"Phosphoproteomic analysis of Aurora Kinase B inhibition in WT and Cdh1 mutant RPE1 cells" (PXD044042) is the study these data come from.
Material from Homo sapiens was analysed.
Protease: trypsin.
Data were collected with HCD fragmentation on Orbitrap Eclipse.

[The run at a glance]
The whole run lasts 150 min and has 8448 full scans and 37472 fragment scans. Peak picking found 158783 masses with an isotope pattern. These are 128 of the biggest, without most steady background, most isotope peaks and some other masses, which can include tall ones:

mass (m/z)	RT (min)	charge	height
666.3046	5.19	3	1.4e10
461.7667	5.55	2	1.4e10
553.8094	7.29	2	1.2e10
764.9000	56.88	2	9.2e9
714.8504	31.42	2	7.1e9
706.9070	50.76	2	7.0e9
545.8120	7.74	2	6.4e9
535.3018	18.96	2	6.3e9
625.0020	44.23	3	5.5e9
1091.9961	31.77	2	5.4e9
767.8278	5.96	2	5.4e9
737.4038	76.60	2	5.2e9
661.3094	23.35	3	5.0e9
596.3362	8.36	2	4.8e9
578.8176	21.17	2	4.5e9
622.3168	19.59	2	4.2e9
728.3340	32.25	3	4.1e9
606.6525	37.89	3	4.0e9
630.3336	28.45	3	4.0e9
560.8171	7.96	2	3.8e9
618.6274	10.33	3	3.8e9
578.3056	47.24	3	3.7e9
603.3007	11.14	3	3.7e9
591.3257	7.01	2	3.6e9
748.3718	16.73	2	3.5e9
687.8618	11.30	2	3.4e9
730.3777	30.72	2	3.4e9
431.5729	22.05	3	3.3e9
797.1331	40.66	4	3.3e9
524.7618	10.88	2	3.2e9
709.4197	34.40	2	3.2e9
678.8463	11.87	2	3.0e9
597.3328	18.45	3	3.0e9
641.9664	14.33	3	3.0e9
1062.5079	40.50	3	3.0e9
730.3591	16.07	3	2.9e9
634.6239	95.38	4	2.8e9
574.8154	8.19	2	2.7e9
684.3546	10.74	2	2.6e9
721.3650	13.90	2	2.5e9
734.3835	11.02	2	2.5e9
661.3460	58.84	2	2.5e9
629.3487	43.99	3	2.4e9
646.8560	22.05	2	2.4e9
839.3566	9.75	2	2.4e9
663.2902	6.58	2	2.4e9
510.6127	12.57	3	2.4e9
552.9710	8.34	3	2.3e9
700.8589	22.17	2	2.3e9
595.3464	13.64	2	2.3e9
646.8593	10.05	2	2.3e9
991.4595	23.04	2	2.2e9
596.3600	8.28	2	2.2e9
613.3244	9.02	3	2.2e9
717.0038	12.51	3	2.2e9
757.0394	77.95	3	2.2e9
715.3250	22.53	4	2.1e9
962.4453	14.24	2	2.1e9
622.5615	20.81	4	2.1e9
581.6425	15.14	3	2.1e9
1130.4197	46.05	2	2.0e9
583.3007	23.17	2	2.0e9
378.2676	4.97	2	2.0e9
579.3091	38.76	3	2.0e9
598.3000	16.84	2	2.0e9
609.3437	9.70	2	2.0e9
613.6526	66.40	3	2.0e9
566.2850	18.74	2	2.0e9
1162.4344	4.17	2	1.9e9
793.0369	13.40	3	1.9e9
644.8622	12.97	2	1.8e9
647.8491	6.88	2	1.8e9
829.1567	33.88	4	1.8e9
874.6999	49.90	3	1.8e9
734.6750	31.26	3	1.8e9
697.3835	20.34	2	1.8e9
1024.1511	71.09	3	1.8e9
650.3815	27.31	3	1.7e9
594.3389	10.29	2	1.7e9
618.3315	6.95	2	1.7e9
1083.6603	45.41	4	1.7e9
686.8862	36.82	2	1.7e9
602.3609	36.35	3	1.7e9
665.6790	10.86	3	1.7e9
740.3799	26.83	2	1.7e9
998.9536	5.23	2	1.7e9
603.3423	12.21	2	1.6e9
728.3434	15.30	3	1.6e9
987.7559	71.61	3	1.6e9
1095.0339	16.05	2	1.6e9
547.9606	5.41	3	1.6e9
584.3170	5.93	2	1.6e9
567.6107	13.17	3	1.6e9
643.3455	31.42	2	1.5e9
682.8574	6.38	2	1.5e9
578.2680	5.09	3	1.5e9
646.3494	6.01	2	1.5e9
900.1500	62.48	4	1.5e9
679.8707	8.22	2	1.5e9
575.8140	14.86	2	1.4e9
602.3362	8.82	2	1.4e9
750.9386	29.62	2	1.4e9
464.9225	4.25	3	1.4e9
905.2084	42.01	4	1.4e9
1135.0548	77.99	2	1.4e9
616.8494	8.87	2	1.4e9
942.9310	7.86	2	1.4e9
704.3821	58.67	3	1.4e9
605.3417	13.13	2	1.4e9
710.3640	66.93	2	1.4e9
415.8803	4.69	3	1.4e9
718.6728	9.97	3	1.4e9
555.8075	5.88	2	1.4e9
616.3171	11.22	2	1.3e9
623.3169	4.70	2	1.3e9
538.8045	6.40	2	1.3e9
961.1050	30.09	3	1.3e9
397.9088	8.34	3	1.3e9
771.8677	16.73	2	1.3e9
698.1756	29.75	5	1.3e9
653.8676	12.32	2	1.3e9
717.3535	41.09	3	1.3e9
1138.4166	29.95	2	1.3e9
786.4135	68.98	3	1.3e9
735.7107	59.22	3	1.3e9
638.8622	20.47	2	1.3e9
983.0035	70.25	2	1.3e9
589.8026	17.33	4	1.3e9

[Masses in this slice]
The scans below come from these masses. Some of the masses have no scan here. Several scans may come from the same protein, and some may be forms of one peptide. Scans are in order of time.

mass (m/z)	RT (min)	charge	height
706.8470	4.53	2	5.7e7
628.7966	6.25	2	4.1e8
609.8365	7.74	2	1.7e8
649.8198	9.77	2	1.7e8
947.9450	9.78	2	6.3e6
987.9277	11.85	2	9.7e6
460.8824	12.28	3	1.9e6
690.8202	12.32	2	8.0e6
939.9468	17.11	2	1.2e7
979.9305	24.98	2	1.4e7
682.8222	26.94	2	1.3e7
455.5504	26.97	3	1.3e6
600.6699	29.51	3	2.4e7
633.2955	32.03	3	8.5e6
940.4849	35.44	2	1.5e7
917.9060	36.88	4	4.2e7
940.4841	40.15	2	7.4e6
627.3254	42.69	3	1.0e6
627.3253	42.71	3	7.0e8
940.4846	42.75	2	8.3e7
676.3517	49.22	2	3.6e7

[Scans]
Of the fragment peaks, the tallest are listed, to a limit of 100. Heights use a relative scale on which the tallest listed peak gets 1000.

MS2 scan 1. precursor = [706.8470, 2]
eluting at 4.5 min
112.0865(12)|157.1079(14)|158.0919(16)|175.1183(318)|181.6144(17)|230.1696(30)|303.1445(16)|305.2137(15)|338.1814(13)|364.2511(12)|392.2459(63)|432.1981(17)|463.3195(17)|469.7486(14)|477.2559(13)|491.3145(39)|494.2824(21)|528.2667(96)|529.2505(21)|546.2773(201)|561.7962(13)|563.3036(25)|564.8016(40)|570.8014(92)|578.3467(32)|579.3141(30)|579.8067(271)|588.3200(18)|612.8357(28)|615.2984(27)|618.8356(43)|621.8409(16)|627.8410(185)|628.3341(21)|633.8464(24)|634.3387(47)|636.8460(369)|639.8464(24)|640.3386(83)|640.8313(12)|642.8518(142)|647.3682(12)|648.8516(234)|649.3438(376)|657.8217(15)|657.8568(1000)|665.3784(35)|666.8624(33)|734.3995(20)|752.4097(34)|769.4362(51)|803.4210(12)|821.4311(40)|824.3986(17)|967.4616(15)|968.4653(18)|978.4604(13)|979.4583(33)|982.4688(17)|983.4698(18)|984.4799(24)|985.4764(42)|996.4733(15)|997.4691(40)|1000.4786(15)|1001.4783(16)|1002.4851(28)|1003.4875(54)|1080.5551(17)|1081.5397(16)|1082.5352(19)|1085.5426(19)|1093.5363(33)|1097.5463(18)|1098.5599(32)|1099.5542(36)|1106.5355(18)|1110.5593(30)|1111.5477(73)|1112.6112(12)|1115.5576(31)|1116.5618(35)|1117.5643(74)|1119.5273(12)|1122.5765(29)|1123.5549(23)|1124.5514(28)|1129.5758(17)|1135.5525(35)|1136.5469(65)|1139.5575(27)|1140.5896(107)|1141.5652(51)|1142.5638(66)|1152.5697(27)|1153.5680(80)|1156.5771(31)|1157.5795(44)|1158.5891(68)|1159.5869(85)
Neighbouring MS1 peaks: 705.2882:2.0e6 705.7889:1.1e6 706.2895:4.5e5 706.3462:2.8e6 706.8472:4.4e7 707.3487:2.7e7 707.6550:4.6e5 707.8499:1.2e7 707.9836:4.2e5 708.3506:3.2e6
Assignment: [TMTpro]-SVSSSS[Phospho]YRR
Probability correct: 98%
Lower-ranked matches: none
From: Vimentin (VIM, P08670)
Peaks accounted for: 112.0865: immonium R-NH3, 157.1079: y1-H2O, 158.0919: y1-NH3, 175.1183: y1, 305.2137: intact tag, 364.2511: a1, 392.2459: b1, 463.3195: a2, 477.2559: y3-NH3, 491.3145: b2, 494.2824: y3, 563.3036: y4-H3PO4, 570.8014: b8-H3PO4++, 578.3467: b3, 647.3682: b4-H2O, 657.8568: precursor-H3PO4++, 665.3784: b4, 734.3995: b5-H2O, 752.4097: b5, 821.4311: b6-H3PO4, 824.3986: y7-H3PO4, 1140.5896: b8-H3PO4

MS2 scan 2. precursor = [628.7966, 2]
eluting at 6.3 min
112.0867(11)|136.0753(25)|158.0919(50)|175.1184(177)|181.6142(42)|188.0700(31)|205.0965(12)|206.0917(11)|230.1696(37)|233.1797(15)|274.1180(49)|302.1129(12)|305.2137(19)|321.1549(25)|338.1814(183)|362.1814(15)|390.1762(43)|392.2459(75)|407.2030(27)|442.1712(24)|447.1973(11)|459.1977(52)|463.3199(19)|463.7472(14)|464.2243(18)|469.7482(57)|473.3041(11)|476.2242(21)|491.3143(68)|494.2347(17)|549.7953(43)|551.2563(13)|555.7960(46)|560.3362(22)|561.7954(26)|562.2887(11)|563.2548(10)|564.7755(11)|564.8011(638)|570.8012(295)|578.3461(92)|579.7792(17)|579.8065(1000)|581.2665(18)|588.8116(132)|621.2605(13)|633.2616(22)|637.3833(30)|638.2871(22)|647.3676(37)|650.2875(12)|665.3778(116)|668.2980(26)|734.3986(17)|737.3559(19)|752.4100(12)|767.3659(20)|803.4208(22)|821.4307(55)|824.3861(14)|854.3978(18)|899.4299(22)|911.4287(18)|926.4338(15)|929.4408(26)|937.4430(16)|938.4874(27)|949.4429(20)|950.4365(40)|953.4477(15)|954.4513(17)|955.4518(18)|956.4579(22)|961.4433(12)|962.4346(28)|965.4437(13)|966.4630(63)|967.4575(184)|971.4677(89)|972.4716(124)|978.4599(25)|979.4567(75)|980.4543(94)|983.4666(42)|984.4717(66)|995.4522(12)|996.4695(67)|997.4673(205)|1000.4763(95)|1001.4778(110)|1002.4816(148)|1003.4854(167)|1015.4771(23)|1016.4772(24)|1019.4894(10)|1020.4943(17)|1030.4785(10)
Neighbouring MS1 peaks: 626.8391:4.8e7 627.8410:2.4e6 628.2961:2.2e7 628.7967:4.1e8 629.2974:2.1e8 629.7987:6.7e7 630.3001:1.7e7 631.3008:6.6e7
Relative to scan 1, the neutral mass is about 156.10 Da lighter. Recurring here: that scan's b1, b2, b3, b4, b5 and y1. Shifted by that mass: scan 1's y3 to 338.1814 (y2 here).
Assignment: [TMTpro]-SVSSSS[Phospho]YR
Probability correct: 95%
Lower-ranked matches: none
From: Vimentin (VIM, P08670)
Peaks accounted for: 112.0867: immonium R-NH3, 136.0753: immonium Y, 158.0919: y1-NH3, 175.1184: y1, 305.2137: intact tag, 321.1549: y2-NH3, 338.1814: y2, 392.2459: b1, 407.2030: y3-H3PO4, 463.3199: a2, 473.3041: b2-H2O, 491.3143: b2, 494.2347: y4-H3PO4, 560.3362: b3-H2O, 578.3461: b3, 579.8065: precursor-H3PO4++, 581.2665: y5-H3PO4, 637.3833: a4, 647.3676: b4-H2O, 665.3778: b4, 668.2980: y6-H3PO4, 734.3986: b5-H2O, 752.4100: b5, 767.3659: y7-H3PO4, 821.4307: b6-H3PO4

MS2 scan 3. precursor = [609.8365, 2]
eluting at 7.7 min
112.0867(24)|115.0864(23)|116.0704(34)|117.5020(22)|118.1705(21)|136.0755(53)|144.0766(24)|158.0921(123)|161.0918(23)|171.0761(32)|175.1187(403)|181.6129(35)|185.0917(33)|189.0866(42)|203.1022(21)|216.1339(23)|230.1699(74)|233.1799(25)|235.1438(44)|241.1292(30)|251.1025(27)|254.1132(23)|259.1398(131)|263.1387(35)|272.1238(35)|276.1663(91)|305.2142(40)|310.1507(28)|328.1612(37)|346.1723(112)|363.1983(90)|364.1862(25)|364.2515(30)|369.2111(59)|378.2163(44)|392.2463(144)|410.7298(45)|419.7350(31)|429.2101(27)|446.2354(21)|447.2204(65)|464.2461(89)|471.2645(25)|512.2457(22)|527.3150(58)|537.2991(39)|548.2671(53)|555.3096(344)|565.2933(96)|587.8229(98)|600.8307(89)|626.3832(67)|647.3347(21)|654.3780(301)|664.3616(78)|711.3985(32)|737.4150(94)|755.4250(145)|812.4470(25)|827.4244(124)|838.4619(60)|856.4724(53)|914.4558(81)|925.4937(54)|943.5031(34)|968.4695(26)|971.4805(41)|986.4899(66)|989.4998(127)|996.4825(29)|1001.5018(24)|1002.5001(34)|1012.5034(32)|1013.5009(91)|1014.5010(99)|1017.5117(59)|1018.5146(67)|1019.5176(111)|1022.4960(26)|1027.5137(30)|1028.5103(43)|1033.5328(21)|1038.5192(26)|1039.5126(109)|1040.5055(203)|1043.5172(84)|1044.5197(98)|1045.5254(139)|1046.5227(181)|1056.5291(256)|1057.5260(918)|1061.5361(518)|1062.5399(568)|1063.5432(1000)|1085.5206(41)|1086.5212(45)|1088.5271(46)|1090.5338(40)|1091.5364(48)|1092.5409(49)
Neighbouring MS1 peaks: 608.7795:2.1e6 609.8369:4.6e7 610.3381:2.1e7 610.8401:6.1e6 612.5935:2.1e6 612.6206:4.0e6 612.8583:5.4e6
Assignment: [TMTpro]-SYVTTSTR
Probability correct: 99%
Lower-ranked matches: none
From: Vimentin (VIM, P08670)
Peaks accounted for: 112.0867: immonium R-NH3, 136.0755: immonium Y, 158.0921: y1-NH3, 175.1187: y1, 259.1398: y2-NH3, 276.1663: y2, 305.2142: intact tag, 346.1723: y3-NH3, 363.1983: y3, 364.1862: internal YVT, 364.2515: a1, 392.2463: b1, 446.2354: y4-H2O, 447.2204: y4-NH3, 464.2461: y4, 527.3150: a2, 537.2991: b2-H2O, 548.2671: y5-NH3, 555.3096: b2, 565.2933: y5, 600.8307: precursor-H2O++, 626.3832: a3, 647.3347: y6-NH3, 654.3780: b3, 664.3616: y6, 737.4150: b4-H2O, 755.4250: b4, 827.4244: y7, 838.4619: b5-H2O, 856.4724: b5, 925.4937: b6-H2O, 943.5031: b6

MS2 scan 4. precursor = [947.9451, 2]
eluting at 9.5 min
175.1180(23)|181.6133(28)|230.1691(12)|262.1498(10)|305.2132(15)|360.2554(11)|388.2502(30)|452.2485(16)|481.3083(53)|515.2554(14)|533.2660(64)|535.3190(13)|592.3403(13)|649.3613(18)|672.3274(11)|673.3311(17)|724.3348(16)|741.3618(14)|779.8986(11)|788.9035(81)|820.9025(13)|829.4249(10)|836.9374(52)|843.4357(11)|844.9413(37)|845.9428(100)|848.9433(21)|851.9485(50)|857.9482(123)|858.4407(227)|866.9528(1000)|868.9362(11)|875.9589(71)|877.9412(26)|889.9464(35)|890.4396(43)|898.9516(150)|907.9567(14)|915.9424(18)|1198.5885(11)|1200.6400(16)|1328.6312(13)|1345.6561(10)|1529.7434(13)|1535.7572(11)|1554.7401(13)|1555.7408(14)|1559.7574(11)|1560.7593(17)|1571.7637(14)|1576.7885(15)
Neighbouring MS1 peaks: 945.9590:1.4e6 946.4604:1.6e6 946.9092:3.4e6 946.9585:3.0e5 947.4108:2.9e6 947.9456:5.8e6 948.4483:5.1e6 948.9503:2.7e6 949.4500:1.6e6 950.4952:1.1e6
Assignment: [TMTpro]-M[Oxidation]FGGPGTAS[Phospho]RPSSSR
Probability correct: 70%
Lower-ranked matches: [TMTpro]-M[Oxidation]FGGPGT[Phospho]ASRPSSSR - 10%
The doubt is over which residue is modified.
From: Vimentin (VIM, P08670), if the peptide is right
Peaks accounted for, taking the likeliest candidate: 175.1180: y1, 262.1498: y2, 305.2132: intact tag, 452.2485: b1, 515.2554: y5-H2O, 533.2660: y5, 535.3190: b2-CH4SO, 592.3403: b3-CH4SO, 649.3613: b4-CH4SO, 673.3311: y14-H3PO4++, 829.4249: y8-H3PO4, 898.9516: precursor-H3PO4++, 915.9424: precursor-CH4SO++, 1198.5885: y13-H3PO4, 1345.6561: y14-H3PO4, 1535.7572: b13-H3PO4

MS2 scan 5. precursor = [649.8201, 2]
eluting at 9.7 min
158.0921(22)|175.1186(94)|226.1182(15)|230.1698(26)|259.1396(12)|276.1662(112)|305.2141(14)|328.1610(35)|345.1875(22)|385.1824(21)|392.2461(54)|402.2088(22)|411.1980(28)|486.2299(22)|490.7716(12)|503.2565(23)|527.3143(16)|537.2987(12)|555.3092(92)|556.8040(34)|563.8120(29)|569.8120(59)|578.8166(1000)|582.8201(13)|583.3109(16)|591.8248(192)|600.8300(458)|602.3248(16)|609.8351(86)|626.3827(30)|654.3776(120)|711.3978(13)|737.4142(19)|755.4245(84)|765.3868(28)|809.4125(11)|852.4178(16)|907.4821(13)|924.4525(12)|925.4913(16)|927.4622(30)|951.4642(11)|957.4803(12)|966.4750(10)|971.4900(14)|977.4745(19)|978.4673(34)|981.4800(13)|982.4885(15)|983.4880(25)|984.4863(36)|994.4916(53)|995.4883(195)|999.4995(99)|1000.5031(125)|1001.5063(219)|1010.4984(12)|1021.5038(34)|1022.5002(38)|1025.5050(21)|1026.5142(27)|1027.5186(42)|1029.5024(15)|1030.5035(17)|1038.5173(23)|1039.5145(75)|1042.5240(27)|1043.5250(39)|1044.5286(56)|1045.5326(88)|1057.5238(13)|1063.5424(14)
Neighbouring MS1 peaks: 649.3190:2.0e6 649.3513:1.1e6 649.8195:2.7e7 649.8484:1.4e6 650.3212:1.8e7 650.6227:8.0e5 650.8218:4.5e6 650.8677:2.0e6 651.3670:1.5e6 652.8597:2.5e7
Relative to scan 3, the neutral mass is about 79.97 Da heavier. Shared peaks include scan 3's b1, b2, b3, b4, y1 and y2.
Assignment: [TMTpro]-SYVTTS[Phospho]TR
Probability correct: 85%
Lower-ranked matches: [TMTpro]-SYVTT[Phospho]STR - 10%
The doubt is over which residue is modified.
From: Vimentin (VIM, P08670)
Peaks accounted for, taking the likeliest candidate: 158.0921: y1-NH3, 175.1186: y1, 259.1396: y2-NH3, 276.1662: y2, 305.2141: intact tag, 345.1875: y3-H3PO4, 392.2461: b1, 527.3143: a2, 537.2987: b2-H2O, 555.3092: b2, 600.8300: precursor-H3PO4++, 626.3827: a3, 654.3776: b3, 737.4142: b4-H2O, 755.4245: b4, 809.4125: y7-H3PO4, 925.4913: b6-H3PO4

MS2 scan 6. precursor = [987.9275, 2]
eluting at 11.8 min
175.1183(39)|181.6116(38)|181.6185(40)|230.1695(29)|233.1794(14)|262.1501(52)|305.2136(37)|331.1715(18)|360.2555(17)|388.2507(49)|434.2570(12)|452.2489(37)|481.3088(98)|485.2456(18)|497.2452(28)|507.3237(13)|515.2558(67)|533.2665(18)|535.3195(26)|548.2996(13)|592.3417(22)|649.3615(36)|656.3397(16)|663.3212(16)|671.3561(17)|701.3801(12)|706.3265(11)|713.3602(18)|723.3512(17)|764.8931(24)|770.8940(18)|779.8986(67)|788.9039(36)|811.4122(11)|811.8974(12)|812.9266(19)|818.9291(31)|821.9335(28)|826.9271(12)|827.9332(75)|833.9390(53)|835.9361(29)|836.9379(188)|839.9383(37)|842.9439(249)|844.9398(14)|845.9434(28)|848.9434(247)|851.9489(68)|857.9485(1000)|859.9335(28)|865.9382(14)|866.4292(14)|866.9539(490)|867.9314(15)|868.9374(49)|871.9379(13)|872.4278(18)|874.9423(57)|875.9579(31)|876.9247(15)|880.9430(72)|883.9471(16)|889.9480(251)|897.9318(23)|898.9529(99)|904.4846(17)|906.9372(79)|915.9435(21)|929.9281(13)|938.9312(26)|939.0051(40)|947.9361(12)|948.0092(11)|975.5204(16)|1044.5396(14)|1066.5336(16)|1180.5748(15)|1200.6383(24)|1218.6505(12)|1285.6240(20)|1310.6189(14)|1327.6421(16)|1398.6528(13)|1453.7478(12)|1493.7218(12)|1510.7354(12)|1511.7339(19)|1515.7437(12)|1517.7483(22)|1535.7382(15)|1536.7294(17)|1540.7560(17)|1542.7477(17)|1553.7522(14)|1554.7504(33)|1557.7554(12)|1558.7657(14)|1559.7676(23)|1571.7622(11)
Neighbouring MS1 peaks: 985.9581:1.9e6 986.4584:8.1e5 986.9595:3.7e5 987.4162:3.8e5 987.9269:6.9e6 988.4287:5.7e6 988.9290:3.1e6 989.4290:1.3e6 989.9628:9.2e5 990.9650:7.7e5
Assignment: [TMTpro]-M[Oxidation]FGGPGTAS[Phospho]RPSS[Phospho]SR
Probability correct: 45%
Lower-ranked matches: [TMTpro]-M[Oxidation]FGGPGT[Phospho]ASRPSS[Phospho]SR - 20%; [TMTpro]-M[Oxidation]FGGPGTAS[Phospho]RPS[Phospho]SSR - 10%; [TMTpro]-M[Oxidation]FGGPGT[Phospho]AS[Phospho]RPSSSR - 5%
The doubt is over which residue is modified.
From: Vimentin (VIM, P08670), if the peptide is right
Peaks accounted for, taking the likeliest candidate: 175.1183: y1, 262.1501: y2, 305.2136: intact tag, 331.1715: y3-H3PO4, 452.2489: b1, 515.2558: y5-H3PO4, 535.3195: b2-CH4SO, 592.3417: b3-CH4SO, 649.3615: b4-CH4SO, 656.3397: b3, 671.3561: y6-H3PO4, 713.3602: b4, 904.4846: b7-CH4SO, 938.9312: precursor-H3PO4++, 975.5204: b8-CH4SO

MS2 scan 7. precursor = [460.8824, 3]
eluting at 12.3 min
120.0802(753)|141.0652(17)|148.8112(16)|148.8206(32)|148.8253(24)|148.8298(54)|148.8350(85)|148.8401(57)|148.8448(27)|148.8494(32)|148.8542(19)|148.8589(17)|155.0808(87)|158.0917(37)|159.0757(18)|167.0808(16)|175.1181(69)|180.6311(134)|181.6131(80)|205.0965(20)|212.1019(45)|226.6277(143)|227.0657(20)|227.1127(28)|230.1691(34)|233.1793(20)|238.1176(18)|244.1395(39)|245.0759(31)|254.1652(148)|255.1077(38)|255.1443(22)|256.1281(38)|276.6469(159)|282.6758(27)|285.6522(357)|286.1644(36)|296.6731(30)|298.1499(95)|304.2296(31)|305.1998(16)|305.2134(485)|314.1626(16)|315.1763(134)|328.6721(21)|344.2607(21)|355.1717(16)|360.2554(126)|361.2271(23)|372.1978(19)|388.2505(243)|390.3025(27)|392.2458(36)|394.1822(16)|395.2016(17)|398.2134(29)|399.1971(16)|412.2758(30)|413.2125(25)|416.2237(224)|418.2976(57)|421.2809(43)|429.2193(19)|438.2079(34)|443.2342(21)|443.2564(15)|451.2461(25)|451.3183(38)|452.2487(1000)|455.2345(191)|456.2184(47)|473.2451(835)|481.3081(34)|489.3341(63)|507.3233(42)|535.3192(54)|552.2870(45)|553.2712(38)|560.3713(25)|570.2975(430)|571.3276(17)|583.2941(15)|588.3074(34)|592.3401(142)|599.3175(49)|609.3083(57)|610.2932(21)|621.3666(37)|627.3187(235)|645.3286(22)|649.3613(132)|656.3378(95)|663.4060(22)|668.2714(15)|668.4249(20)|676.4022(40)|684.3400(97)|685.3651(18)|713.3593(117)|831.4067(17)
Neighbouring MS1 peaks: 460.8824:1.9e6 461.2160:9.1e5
Assignment: [TMTpro]-M[Oxidation]FGGPGTAS[Phospho]R
Probability correct: 90%
Lower-ranked matches: [TMTpro]-M[Oxidation]FGGPGT[Phospho]ASR - 5%
The doubt is over which residue is modified.
From: Vimentin (VIM, P08670)
Peaks accounted for, taking the likeliest candidate: 120.0802: immonium F, 141.0652: internal GT-H2O, 155.0808: internal GP, 158.0917: y1-NH3, 159.0757: internal GT, 175.1181: y1, 205.0965: internal FG, 212.1019: internal GGP, 238.1176: internal PGT-H2O, 244.1395: y2-H3PO4, 256.1281: internal PGT, 285.6522: y6-H3PO4++, 305.2134: intact tag, 314.1626: y7-H3PO4++, 315.1763: y3-H3PO4, 416.2237: y4-H3PO4, 452.2487: b1, 473.2451: y5-H3PO4, 535.3192: b2-CH4SO, 570.2975: y6-H3PO4, 571.3276: a2, 592.3401: b3-CH4SO, 599.3175: b2, 627.3187: y7-H3PO4, 649.3613: b4-CH4SO, 656.3378: b3, 668.2714: y6, 684.3400: y8-H3PO4, 685.3651: a4, 713.3593: b4, 831.4067: y9-H3PO4

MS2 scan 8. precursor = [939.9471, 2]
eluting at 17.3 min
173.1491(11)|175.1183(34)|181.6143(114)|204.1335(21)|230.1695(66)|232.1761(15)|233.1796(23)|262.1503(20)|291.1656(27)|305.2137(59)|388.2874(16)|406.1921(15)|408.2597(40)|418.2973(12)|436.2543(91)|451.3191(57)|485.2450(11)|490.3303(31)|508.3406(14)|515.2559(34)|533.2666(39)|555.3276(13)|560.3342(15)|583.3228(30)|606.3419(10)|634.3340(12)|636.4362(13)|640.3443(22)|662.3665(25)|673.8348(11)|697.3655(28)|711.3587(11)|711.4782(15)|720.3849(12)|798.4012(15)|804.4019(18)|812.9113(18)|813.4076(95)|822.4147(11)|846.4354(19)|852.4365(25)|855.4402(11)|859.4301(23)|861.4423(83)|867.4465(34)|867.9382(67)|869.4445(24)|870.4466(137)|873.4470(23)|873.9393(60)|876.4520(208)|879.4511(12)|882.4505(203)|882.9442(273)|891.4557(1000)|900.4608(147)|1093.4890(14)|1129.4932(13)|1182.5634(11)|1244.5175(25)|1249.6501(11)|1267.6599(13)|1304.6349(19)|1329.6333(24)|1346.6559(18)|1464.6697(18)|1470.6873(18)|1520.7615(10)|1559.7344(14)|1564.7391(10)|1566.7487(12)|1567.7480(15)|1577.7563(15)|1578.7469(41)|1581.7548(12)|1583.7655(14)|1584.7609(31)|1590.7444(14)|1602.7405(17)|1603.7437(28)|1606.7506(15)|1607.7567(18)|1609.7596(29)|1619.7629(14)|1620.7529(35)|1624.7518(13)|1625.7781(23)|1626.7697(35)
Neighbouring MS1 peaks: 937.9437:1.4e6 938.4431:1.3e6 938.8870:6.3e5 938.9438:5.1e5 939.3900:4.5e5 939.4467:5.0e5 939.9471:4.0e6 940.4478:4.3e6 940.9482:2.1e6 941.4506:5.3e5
Assignment: [TMTpro]-MFGGPGTAS[Phospho]RPSSSR
Probability correct: 50%
Lower-ranked matches: [TMTpro]-MFGGPGT[Phospho]ASRPSSSR - 15%; [TMTpro]-MFGGPGTASRPSS[Phospho]SR - 10%; [TMTpro]-MFGGPGTASRPS[Phospho]SSR - 10%
The doubt is over which residue is modified.
From: Vimentin (VIM, P08670)
Peaks accounted for, taking the likeliest candidate: 175.1183: y1, 262.1503: y2, 305.2137: intact tag, 408.2597: a1, 436.2543: b1, 515.2559: y5-H2O, 533.2666: y5, 555.3276: a2, 583.3228: b2, 640.3443: b3, 697.3655: b4

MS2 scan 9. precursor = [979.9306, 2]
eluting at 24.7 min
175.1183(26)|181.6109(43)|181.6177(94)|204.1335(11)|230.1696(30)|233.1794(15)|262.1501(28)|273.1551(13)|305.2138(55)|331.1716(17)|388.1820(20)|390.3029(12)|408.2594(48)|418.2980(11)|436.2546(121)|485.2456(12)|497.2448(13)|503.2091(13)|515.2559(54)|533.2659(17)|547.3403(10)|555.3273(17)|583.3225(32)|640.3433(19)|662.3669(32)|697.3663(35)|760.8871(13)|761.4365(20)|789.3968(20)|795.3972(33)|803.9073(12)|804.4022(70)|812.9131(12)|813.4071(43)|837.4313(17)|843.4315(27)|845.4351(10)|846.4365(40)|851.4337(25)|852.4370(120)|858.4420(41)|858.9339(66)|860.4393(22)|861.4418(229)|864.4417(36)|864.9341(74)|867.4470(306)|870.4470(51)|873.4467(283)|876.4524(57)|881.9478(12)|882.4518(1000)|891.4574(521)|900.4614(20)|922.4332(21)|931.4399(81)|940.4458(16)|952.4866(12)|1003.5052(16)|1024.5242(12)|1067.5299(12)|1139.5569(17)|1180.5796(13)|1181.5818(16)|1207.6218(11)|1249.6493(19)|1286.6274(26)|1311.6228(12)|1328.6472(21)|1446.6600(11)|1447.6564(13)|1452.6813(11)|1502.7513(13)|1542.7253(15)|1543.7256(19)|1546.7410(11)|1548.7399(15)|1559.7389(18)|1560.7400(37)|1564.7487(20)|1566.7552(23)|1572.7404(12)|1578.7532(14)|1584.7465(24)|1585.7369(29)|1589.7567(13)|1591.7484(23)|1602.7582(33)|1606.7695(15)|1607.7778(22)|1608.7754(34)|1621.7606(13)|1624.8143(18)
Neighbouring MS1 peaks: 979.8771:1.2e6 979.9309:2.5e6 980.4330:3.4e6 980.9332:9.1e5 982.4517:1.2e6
Assignment: [TMTpro]-MFGGPGTAS[Phospho]RPSS[Phospho]SR
Probability correct: 60%
Lower-ranked matches: [TMTpro]-MFGGPGTAS[Phospho]RPS[Phospho]SSR - 15%
The doubt is over which residue is modified.
From: Vimentin (VIM, P08670), if the peptide is right
Peaks accounted for, taking the likeliest candidate: 175.1183: y1, 262.1501: y2, 305.2138: intact tag, 331.1716: y3-H3PO4, 408.2594: a1, 436.2546: b1, 515.2559: y5-H3PO4, 555.3273: a2, 583.3225: b2, 640.3433: b3, 697.3663: b4, 851.4337: b6, 952.4866: b7

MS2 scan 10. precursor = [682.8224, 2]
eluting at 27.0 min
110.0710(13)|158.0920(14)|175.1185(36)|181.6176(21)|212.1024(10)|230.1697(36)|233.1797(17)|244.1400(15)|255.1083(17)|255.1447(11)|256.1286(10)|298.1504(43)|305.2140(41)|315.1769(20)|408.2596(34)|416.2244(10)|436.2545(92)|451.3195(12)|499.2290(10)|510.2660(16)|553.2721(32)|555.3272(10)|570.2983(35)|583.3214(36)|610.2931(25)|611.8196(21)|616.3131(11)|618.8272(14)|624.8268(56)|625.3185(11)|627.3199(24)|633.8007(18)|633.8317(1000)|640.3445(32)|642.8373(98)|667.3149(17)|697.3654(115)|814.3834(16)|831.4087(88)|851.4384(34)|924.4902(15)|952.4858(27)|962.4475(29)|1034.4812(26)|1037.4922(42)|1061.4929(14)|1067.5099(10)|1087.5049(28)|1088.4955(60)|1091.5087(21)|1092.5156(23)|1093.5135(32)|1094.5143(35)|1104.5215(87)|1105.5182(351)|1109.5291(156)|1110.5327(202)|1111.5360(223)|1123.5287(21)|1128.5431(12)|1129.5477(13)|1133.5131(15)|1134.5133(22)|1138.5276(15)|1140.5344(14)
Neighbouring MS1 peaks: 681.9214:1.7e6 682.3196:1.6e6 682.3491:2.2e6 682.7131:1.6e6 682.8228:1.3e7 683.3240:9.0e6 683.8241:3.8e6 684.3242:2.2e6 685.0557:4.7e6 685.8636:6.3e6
Relative to scan 7, the neutral mass is about 16.00 Da lighter. Shared peaks include that scan's y1. Shifted by that mass: that scan's b1 to 436.2545, b2 to 583.3214, b3 to 640.3445, b4 to 697.3654.
Assignment: [TMTpro]-MFGGPGTAS[Phospho]R
Probability correct: 95%
Lower-ranked matches: none
From: Vimentin (VIM, P08670)
Peaks accounted for: 158.0920: y1-NH3, 175.1185: y1, 212.1024: internal GGP, 244.1400: y2-H3PO4, 256.1286: internal PGT, 305.2140: intact tag, 315.1769: y3-H3PO4, 408.2596: a1, 416.2244: y4-H3PO4, 436.2545: b1, 555.3272: a2, 570.2983: y6-H3PO4, 583.3214: b2, 627.3199: y7-H3PO4, 633.8317: precursor-H3PO4++, 640.3445: b3, 697.3654: b4, 831.4087: y9-H3PO4, 851.4384: b6, 924.4902: a7, 952.4858: b7

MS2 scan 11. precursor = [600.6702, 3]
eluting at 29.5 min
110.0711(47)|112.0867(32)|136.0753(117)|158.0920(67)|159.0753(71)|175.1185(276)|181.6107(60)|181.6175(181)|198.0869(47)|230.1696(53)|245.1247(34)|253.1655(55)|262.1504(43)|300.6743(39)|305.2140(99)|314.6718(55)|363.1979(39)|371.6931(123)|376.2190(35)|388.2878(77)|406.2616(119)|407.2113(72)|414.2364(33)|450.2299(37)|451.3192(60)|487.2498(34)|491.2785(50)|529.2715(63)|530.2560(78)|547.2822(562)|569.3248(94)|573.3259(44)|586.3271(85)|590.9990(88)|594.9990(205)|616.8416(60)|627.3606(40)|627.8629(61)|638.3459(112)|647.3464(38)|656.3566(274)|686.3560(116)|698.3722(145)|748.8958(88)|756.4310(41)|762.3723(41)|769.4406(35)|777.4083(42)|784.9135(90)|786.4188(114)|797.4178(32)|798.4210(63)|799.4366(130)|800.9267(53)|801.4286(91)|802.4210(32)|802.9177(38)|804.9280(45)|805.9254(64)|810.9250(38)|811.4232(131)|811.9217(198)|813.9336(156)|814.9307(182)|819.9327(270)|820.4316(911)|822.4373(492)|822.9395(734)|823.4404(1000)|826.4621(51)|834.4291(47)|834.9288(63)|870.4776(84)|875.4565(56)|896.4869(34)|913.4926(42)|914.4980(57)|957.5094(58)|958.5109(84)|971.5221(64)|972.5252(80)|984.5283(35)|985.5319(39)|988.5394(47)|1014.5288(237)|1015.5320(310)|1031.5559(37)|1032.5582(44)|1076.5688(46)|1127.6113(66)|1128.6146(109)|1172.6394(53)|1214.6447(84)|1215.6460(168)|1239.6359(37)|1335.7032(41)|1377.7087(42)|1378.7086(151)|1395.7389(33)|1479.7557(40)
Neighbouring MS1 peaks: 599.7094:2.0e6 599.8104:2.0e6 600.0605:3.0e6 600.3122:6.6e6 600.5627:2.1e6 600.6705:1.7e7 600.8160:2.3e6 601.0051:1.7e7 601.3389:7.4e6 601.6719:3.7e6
Assignment: [TMTpro]-TYSLGSALRPSTSR
Probability correct: 99%
Lower-ranked matches: none
From: Vimentin (VIM, P08670)
Peaks accounted for: 112.0867: immonium R-NH3, 136.0753: immonium Y, 158.0920: y1-NH3, 175.1185: y1, 245.1247: y2-NH3, 262.1504: y2, 305.2140: intact tag, 363.1979: y3, 406.2616: b1, 450.2299: y4, 529.2715: y5-H2O, 530.2560: y5-NH3, 547.2822: y5, 569.3248: b2, 627.3606: b9++, 627.8629: b9++ 13C, 638.3459: b3-H2O, 656.3566: b3, 686.3560: y6-NH3, 769.4406: b4, 799.4366: y7-NH3, 804.9280: b13-NH3++, 826.4621: b5, 870.4776: y8-NH3, 913.4926: b6, 957.5094: y9-NH3, 984.5283: b7, 985.5319: b7 13C, 1014.5288: y10-NH3, 1031.5559: y10, 1032.5582: y10 13C, 1127.6113: y11-NH3, 1214.6447: y12-NH3, 1377.7087: y13-NH3

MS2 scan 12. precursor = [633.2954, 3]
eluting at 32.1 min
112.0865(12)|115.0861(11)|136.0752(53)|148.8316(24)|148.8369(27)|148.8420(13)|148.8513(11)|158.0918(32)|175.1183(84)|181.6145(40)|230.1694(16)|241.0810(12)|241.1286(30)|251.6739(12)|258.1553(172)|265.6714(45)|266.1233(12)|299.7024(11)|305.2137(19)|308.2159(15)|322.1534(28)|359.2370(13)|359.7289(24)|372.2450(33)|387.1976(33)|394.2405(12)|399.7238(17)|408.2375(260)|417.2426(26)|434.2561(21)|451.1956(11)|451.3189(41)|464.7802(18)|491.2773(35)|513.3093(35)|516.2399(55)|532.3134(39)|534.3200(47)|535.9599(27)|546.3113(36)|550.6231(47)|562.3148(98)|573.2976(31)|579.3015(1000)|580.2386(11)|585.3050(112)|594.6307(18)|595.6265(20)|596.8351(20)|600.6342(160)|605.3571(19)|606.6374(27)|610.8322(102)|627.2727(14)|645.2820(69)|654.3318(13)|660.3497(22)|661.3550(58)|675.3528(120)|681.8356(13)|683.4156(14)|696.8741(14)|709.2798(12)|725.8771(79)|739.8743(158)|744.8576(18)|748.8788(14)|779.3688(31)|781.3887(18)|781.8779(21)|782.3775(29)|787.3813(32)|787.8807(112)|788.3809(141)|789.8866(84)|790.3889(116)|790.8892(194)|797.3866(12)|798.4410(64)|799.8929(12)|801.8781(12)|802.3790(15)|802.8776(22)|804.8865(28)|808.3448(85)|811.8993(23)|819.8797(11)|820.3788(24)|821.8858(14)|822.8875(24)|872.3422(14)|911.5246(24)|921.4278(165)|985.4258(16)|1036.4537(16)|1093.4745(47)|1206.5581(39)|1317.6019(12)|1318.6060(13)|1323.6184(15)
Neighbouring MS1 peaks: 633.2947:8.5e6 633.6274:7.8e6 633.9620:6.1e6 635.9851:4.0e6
Assignment: [TMTpro]-S[Phospho]RLGDLYEEEM[Oxidation]R
Probability correct: 99%
Lower-ranked matches: none
From: Vimentin (VIM, P08670)
Peaks accounted for: 112.0865: immonium R-NH3, 136.0752: immonium Y, 158.0918: y1-NH3, 175.1183: y1, 258.1553: y2-CH4SO, 265.6714: b2-H3PO4++, 305.2137: intact tag, 322.1534: y2, 387.1976: y3-CH4SO, 408.2375: b5-H3PO4++, 451.1956: y3, 464.7802: b6-H3PO4++, 516.2399: y4-CH4SO, 546.3113: b7-H3PO4++, 580.2386: y4, 600.6342: precursor-H3PO4+++, 610.8322: b8-H3PO4++, 627.2727: y10-NH3++, 645.2820: y5-CH4SO, 675.3528: b9-H3PO4++, 709.2798: y5, 739.8743: b10-H3PO4++, 781.3887: b4-NH3, 808.3448: y6-CH4SO, 872.3422: y6, 921.4278: y7-CH4SO, 985.4258: y7, 1036.4537: y8-CH4SO, 1093.4745: y9-CH4SO, 1206.5581: y10-CH4SO

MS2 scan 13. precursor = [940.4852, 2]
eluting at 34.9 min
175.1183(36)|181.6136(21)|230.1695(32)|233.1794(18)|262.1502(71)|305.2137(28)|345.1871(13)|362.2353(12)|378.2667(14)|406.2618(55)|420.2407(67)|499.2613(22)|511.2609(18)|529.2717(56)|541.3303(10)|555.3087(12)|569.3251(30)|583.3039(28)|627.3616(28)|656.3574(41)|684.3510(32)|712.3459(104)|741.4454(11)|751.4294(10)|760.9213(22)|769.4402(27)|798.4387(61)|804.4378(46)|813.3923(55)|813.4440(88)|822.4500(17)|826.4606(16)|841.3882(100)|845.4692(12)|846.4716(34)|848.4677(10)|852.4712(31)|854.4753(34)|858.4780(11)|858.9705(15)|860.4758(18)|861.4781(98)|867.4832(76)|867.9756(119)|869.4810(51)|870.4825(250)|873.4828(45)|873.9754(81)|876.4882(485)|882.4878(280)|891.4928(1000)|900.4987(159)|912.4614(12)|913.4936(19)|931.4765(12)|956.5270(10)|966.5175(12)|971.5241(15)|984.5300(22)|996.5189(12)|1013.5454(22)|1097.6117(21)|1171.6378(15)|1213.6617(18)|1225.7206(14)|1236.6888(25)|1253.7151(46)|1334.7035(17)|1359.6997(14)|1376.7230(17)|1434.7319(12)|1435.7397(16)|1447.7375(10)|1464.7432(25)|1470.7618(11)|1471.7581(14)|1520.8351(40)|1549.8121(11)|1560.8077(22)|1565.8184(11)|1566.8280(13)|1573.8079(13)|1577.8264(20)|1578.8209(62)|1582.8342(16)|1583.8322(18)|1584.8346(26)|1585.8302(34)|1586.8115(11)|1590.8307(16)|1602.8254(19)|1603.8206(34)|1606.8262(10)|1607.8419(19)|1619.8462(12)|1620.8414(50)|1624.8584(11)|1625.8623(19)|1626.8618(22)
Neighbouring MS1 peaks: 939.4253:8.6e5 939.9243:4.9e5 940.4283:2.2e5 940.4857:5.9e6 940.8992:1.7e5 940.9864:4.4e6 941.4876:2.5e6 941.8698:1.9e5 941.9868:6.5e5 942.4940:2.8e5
Compared with scan 11, this peptide measures about 79.97 Da heavier. The peaks in common include that scan's b3, b4, b5, b6, b7, b9++, y1 and y2.
Assignment: [TMTpro]-TYSLGSALRPST[Phospho]SR
Probability correct: 80%
Lower-ranked matches: [TMTpro]-TYSLGSALRPS[Phospho]TSR - 15%
The doubt is over which residue is modified.
From: Vimentin (VIM, P08670)
Peaks accounted for, taking the likeliest candidate: 175.1183: y1, 262.1502: y2, 305.2137: intact tag, 345.1871: y3-H3PO4, 378.2667: a1, 406.2618: b1, 529.2717: y5-H3PO4, 541.3303: a2, 569.3251: b2, 627.3616: b9++, 656.3574: b3, 741.4454: a4, 751.4294: b4-H2O, 760.9213: b12-H3PO4++, 769.4402: b4, 804.4378: b13-H3PO4++, 826.4606: b5, 891.4928: precursor-H3PO4++, 913.4936: b6, 931.4765: precursor-H2O++, 956.5270: y9-H3PO4, 966.5175: b7-H2O, 984.5300: b7, 1013.5454: y10-H3PO4, 1097.6117: b8, 1213.6617: y12-H3PO4, 1225.7206: a9, 1236.6888: b9-NH3, 1253.7151: b9, 1376.7230: y13-H3PO4, 1520.8351: b12-H3PO4

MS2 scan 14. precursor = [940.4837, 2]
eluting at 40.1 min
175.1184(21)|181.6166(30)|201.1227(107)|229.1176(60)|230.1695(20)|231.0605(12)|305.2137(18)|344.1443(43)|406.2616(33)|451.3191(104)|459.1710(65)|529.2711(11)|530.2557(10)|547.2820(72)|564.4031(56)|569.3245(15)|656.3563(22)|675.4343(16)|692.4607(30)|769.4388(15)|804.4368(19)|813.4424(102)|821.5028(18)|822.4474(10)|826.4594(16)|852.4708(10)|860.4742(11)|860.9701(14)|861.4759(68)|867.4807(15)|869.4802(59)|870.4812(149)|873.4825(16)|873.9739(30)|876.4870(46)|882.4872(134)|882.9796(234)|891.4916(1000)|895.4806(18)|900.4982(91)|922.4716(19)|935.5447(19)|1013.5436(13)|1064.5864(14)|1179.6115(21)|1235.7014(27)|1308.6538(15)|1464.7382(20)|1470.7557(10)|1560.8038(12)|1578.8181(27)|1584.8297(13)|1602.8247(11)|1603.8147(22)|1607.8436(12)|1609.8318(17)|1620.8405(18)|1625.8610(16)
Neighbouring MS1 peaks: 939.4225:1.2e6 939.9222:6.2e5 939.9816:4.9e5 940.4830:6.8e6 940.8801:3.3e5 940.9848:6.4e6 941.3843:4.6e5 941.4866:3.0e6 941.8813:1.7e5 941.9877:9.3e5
Against scan 11, this peptide measures about 79.96 Da heavier. The peaks in common include that scan's b1, b2, b3, b4, b5, y1 and y5.
Assignment: [TMTpro]-TYSLGS[Phospho]ALRPSTSR
Probability correct: 99%
Lower-ranked matches: none
From: Vimentin (VIM, P08670)
Peaks accounted for: 175.1184: y1, 201.1227: internal SL, 305.2137: intact tag, 406.2616: b1, 529.2711: y5-H2O, 530.2557: y5-NH3, 547.2820: y5, 569.3245: b2, 656.3563: b3, 769.4388: b4, 804.4368: b13-H3PO4++, 826.4594: b5, 870.4812: y8-NH3, 891.4916: precursor-H3PO4++, 895.4806: b6-H3PO4, 1013.5436: y10-H3PO4, 1235.7014: b9-H3PO4

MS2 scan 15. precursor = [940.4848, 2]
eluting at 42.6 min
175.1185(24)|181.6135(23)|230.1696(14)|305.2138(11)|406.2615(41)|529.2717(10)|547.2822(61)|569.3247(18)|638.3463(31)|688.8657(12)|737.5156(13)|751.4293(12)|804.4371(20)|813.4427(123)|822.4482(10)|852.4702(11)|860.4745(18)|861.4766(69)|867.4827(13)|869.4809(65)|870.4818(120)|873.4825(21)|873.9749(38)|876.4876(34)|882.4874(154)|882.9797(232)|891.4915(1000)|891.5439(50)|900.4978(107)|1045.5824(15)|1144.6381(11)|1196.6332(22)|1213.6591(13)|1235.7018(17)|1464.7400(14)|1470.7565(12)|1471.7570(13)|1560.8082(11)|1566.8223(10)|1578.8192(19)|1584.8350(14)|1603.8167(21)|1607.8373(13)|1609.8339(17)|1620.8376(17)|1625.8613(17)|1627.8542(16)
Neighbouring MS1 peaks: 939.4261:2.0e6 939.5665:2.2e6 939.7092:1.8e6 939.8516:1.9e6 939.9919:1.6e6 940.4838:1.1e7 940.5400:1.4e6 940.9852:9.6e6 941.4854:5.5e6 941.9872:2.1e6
Same precursor as scan 14, but 2 min later. A modification may sit on another residue here, which would move the fragments between the two sites. Shared peaks include that scan's b1, b2, y1 and y5.
Assignment: [TMTpro]-TYS[Phospho]LGSALRPSTSR
Probability correct: 85%
Lower-ranked matches: none
From: Vimentin (VIM, P08670)
Peaks accounted for: 175.1185: y1, 305.2138: intact tag, 406.2615: b1, 529.2717: y5-H2O, 547.2822: y5, 569.3247: b2, 638.3463: b3-H3PO4, 688.8657: y13-H3PO4++, 751.4293: b4-H3PO4, 804.4371: b13-H3PO4++, 870.4818: y8-NH3, 891.4915: precursor-H3PO4++, 1144.6381: y11, 1213.6591: y12-H3PO4, 1235.7018: b9-H3PO4

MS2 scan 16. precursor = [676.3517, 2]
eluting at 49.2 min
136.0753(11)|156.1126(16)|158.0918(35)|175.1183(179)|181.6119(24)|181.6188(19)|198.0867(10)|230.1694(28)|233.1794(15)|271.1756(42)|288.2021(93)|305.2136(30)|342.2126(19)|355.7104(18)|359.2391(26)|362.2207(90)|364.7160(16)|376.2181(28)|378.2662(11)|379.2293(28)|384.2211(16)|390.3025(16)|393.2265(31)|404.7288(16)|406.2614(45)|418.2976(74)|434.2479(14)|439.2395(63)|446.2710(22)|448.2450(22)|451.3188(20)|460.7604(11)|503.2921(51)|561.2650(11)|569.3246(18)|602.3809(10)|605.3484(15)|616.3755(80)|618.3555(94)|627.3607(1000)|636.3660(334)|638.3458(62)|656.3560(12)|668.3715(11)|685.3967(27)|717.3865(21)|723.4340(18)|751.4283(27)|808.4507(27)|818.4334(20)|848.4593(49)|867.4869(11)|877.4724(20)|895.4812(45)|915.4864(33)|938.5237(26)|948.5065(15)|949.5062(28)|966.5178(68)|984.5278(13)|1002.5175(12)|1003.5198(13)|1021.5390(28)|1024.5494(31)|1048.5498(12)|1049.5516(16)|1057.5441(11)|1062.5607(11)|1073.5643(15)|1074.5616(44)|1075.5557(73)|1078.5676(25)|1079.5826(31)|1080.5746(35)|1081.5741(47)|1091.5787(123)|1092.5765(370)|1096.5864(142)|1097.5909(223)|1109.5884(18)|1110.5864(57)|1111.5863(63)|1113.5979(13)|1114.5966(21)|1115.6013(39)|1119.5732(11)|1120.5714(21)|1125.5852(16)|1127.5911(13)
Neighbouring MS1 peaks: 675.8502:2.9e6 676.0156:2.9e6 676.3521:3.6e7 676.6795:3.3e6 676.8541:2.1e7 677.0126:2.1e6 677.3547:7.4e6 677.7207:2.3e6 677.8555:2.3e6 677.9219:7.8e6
Against scan 14, the neutral mass is about 528.26 Da lighter. Recurring here: scan 14's b1, b2 and y1.
Assignment: [TMTpro]-TYS[Phospho]LGSALR
Probability correct: 99%
Lower-ranked matches: none
From: Vimentin (VIM, P08670)
Peaks accounted for: 136.0753: immonium Y, 158.0918: y1-NH3, 175.1183: y1, 271.1756: y2-NH3, 288.2021: y2, 305.2136: intact tag, 342.2126: y3-NH3, 359.2391: y3, 378.2662: a1, 406.2614: b1, 446.2710: y4, 503.2921: y5, 569.3246: b2, 616.3755: y6, 627.3607: precursor-H3PO4++, 638.3458: b3-H3PO4, 685.3967: y7-H3PO4, 751.4283: b4-H3PO4, 808.4507: b5-H3PO4, 848.4593: y8-H3PO4, 895.4812: b6-H3PO4, 966.5178: b7-H3PO4

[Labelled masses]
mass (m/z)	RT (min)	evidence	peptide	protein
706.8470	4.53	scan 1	[TMTpro]-SVSSSS[Phospho]YRR	VIM
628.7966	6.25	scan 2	[TMTpro]-SVSSSS[Phospho]YR	VIM
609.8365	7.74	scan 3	[TMTpro]-SYVTTSTR	VIM
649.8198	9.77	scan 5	[TMTpro]-SYVTTS[Phospho]TR (site uncertain)	VIM
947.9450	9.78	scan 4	[TMTpro]-M[Oxidation]FGGPGTAS[Phospho]RPSSSR (uncertain)	VIM, if the peptide is right
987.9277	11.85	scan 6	[TMTpro]-M[Oxidation]FGGPGTAS[Phospho]RPSS[Phospho]SR (only a guess)	VIM, if the peptide is right
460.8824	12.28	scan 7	[TMTpro]-M[Oxidation]FGGPGTAS[Phospho]R (site uncertain)	VIM
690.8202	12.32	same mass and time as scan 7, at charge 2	[TMTpro]-M[Oxidation]FGGPGTAS[Phospho]R (site uncertain)	VIM
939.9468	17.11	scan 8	[TMTpro]-MFGGPGTAS[Phospho]RPSSSR (site uncertain)	VIM
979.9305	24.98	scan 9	[TMTpro]-MFGGPGTAS[Phospho]RPSS[Phospho]SR (uncertain)	VIM, if the peptide is right
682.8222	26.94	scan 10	[TMTpro]-MFGGPGTAS[Phospho]R	VIM
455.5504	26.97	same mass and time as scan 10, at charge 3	[TMTpro]-MFGGPGTAS[Phospho]R	VIM
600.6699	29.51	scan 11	[TMTpro]-TYSLGSALRPSTSR	VIM
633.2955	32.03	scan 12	[TMTpro]-S[Phospho]RLGDLYEEEM[Oxidation]R	VIM
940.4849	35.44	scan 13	[TMTpro]-TYSLGSALRPST[Phospho]SR (site uncertain)	VIM
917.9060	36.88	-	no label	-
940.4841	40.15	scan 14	[TMTpro]-TYSLGS[Phospho]ALRPSTSR	VIM
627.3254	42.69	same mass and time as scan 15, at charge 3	[TMTpro]-TYS[Phospho]LGSALRPSTSR	VIM
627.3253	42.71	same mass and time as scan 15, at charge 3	[TMTpro]-TYS[Phospho]LGSALRPSTSR	VIM
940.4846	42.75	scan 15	[TMTpro]-TYS[Phospho]LGSALRPSTSR	VIM
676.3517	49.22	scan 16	[TMTpro]-TYS[Phospho]LGSALR	VIM

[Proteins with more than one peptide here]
- Scans 1, 2, 3, 5, 7, 8, 10, 11, 12, 13, 14, 15 and 16: 8 peptides of Vimentin (VIM, P08670). These scans cover residues 5-50 and 144-155 of its 466 residues. Scans 4, 6 and 9 may belong here too.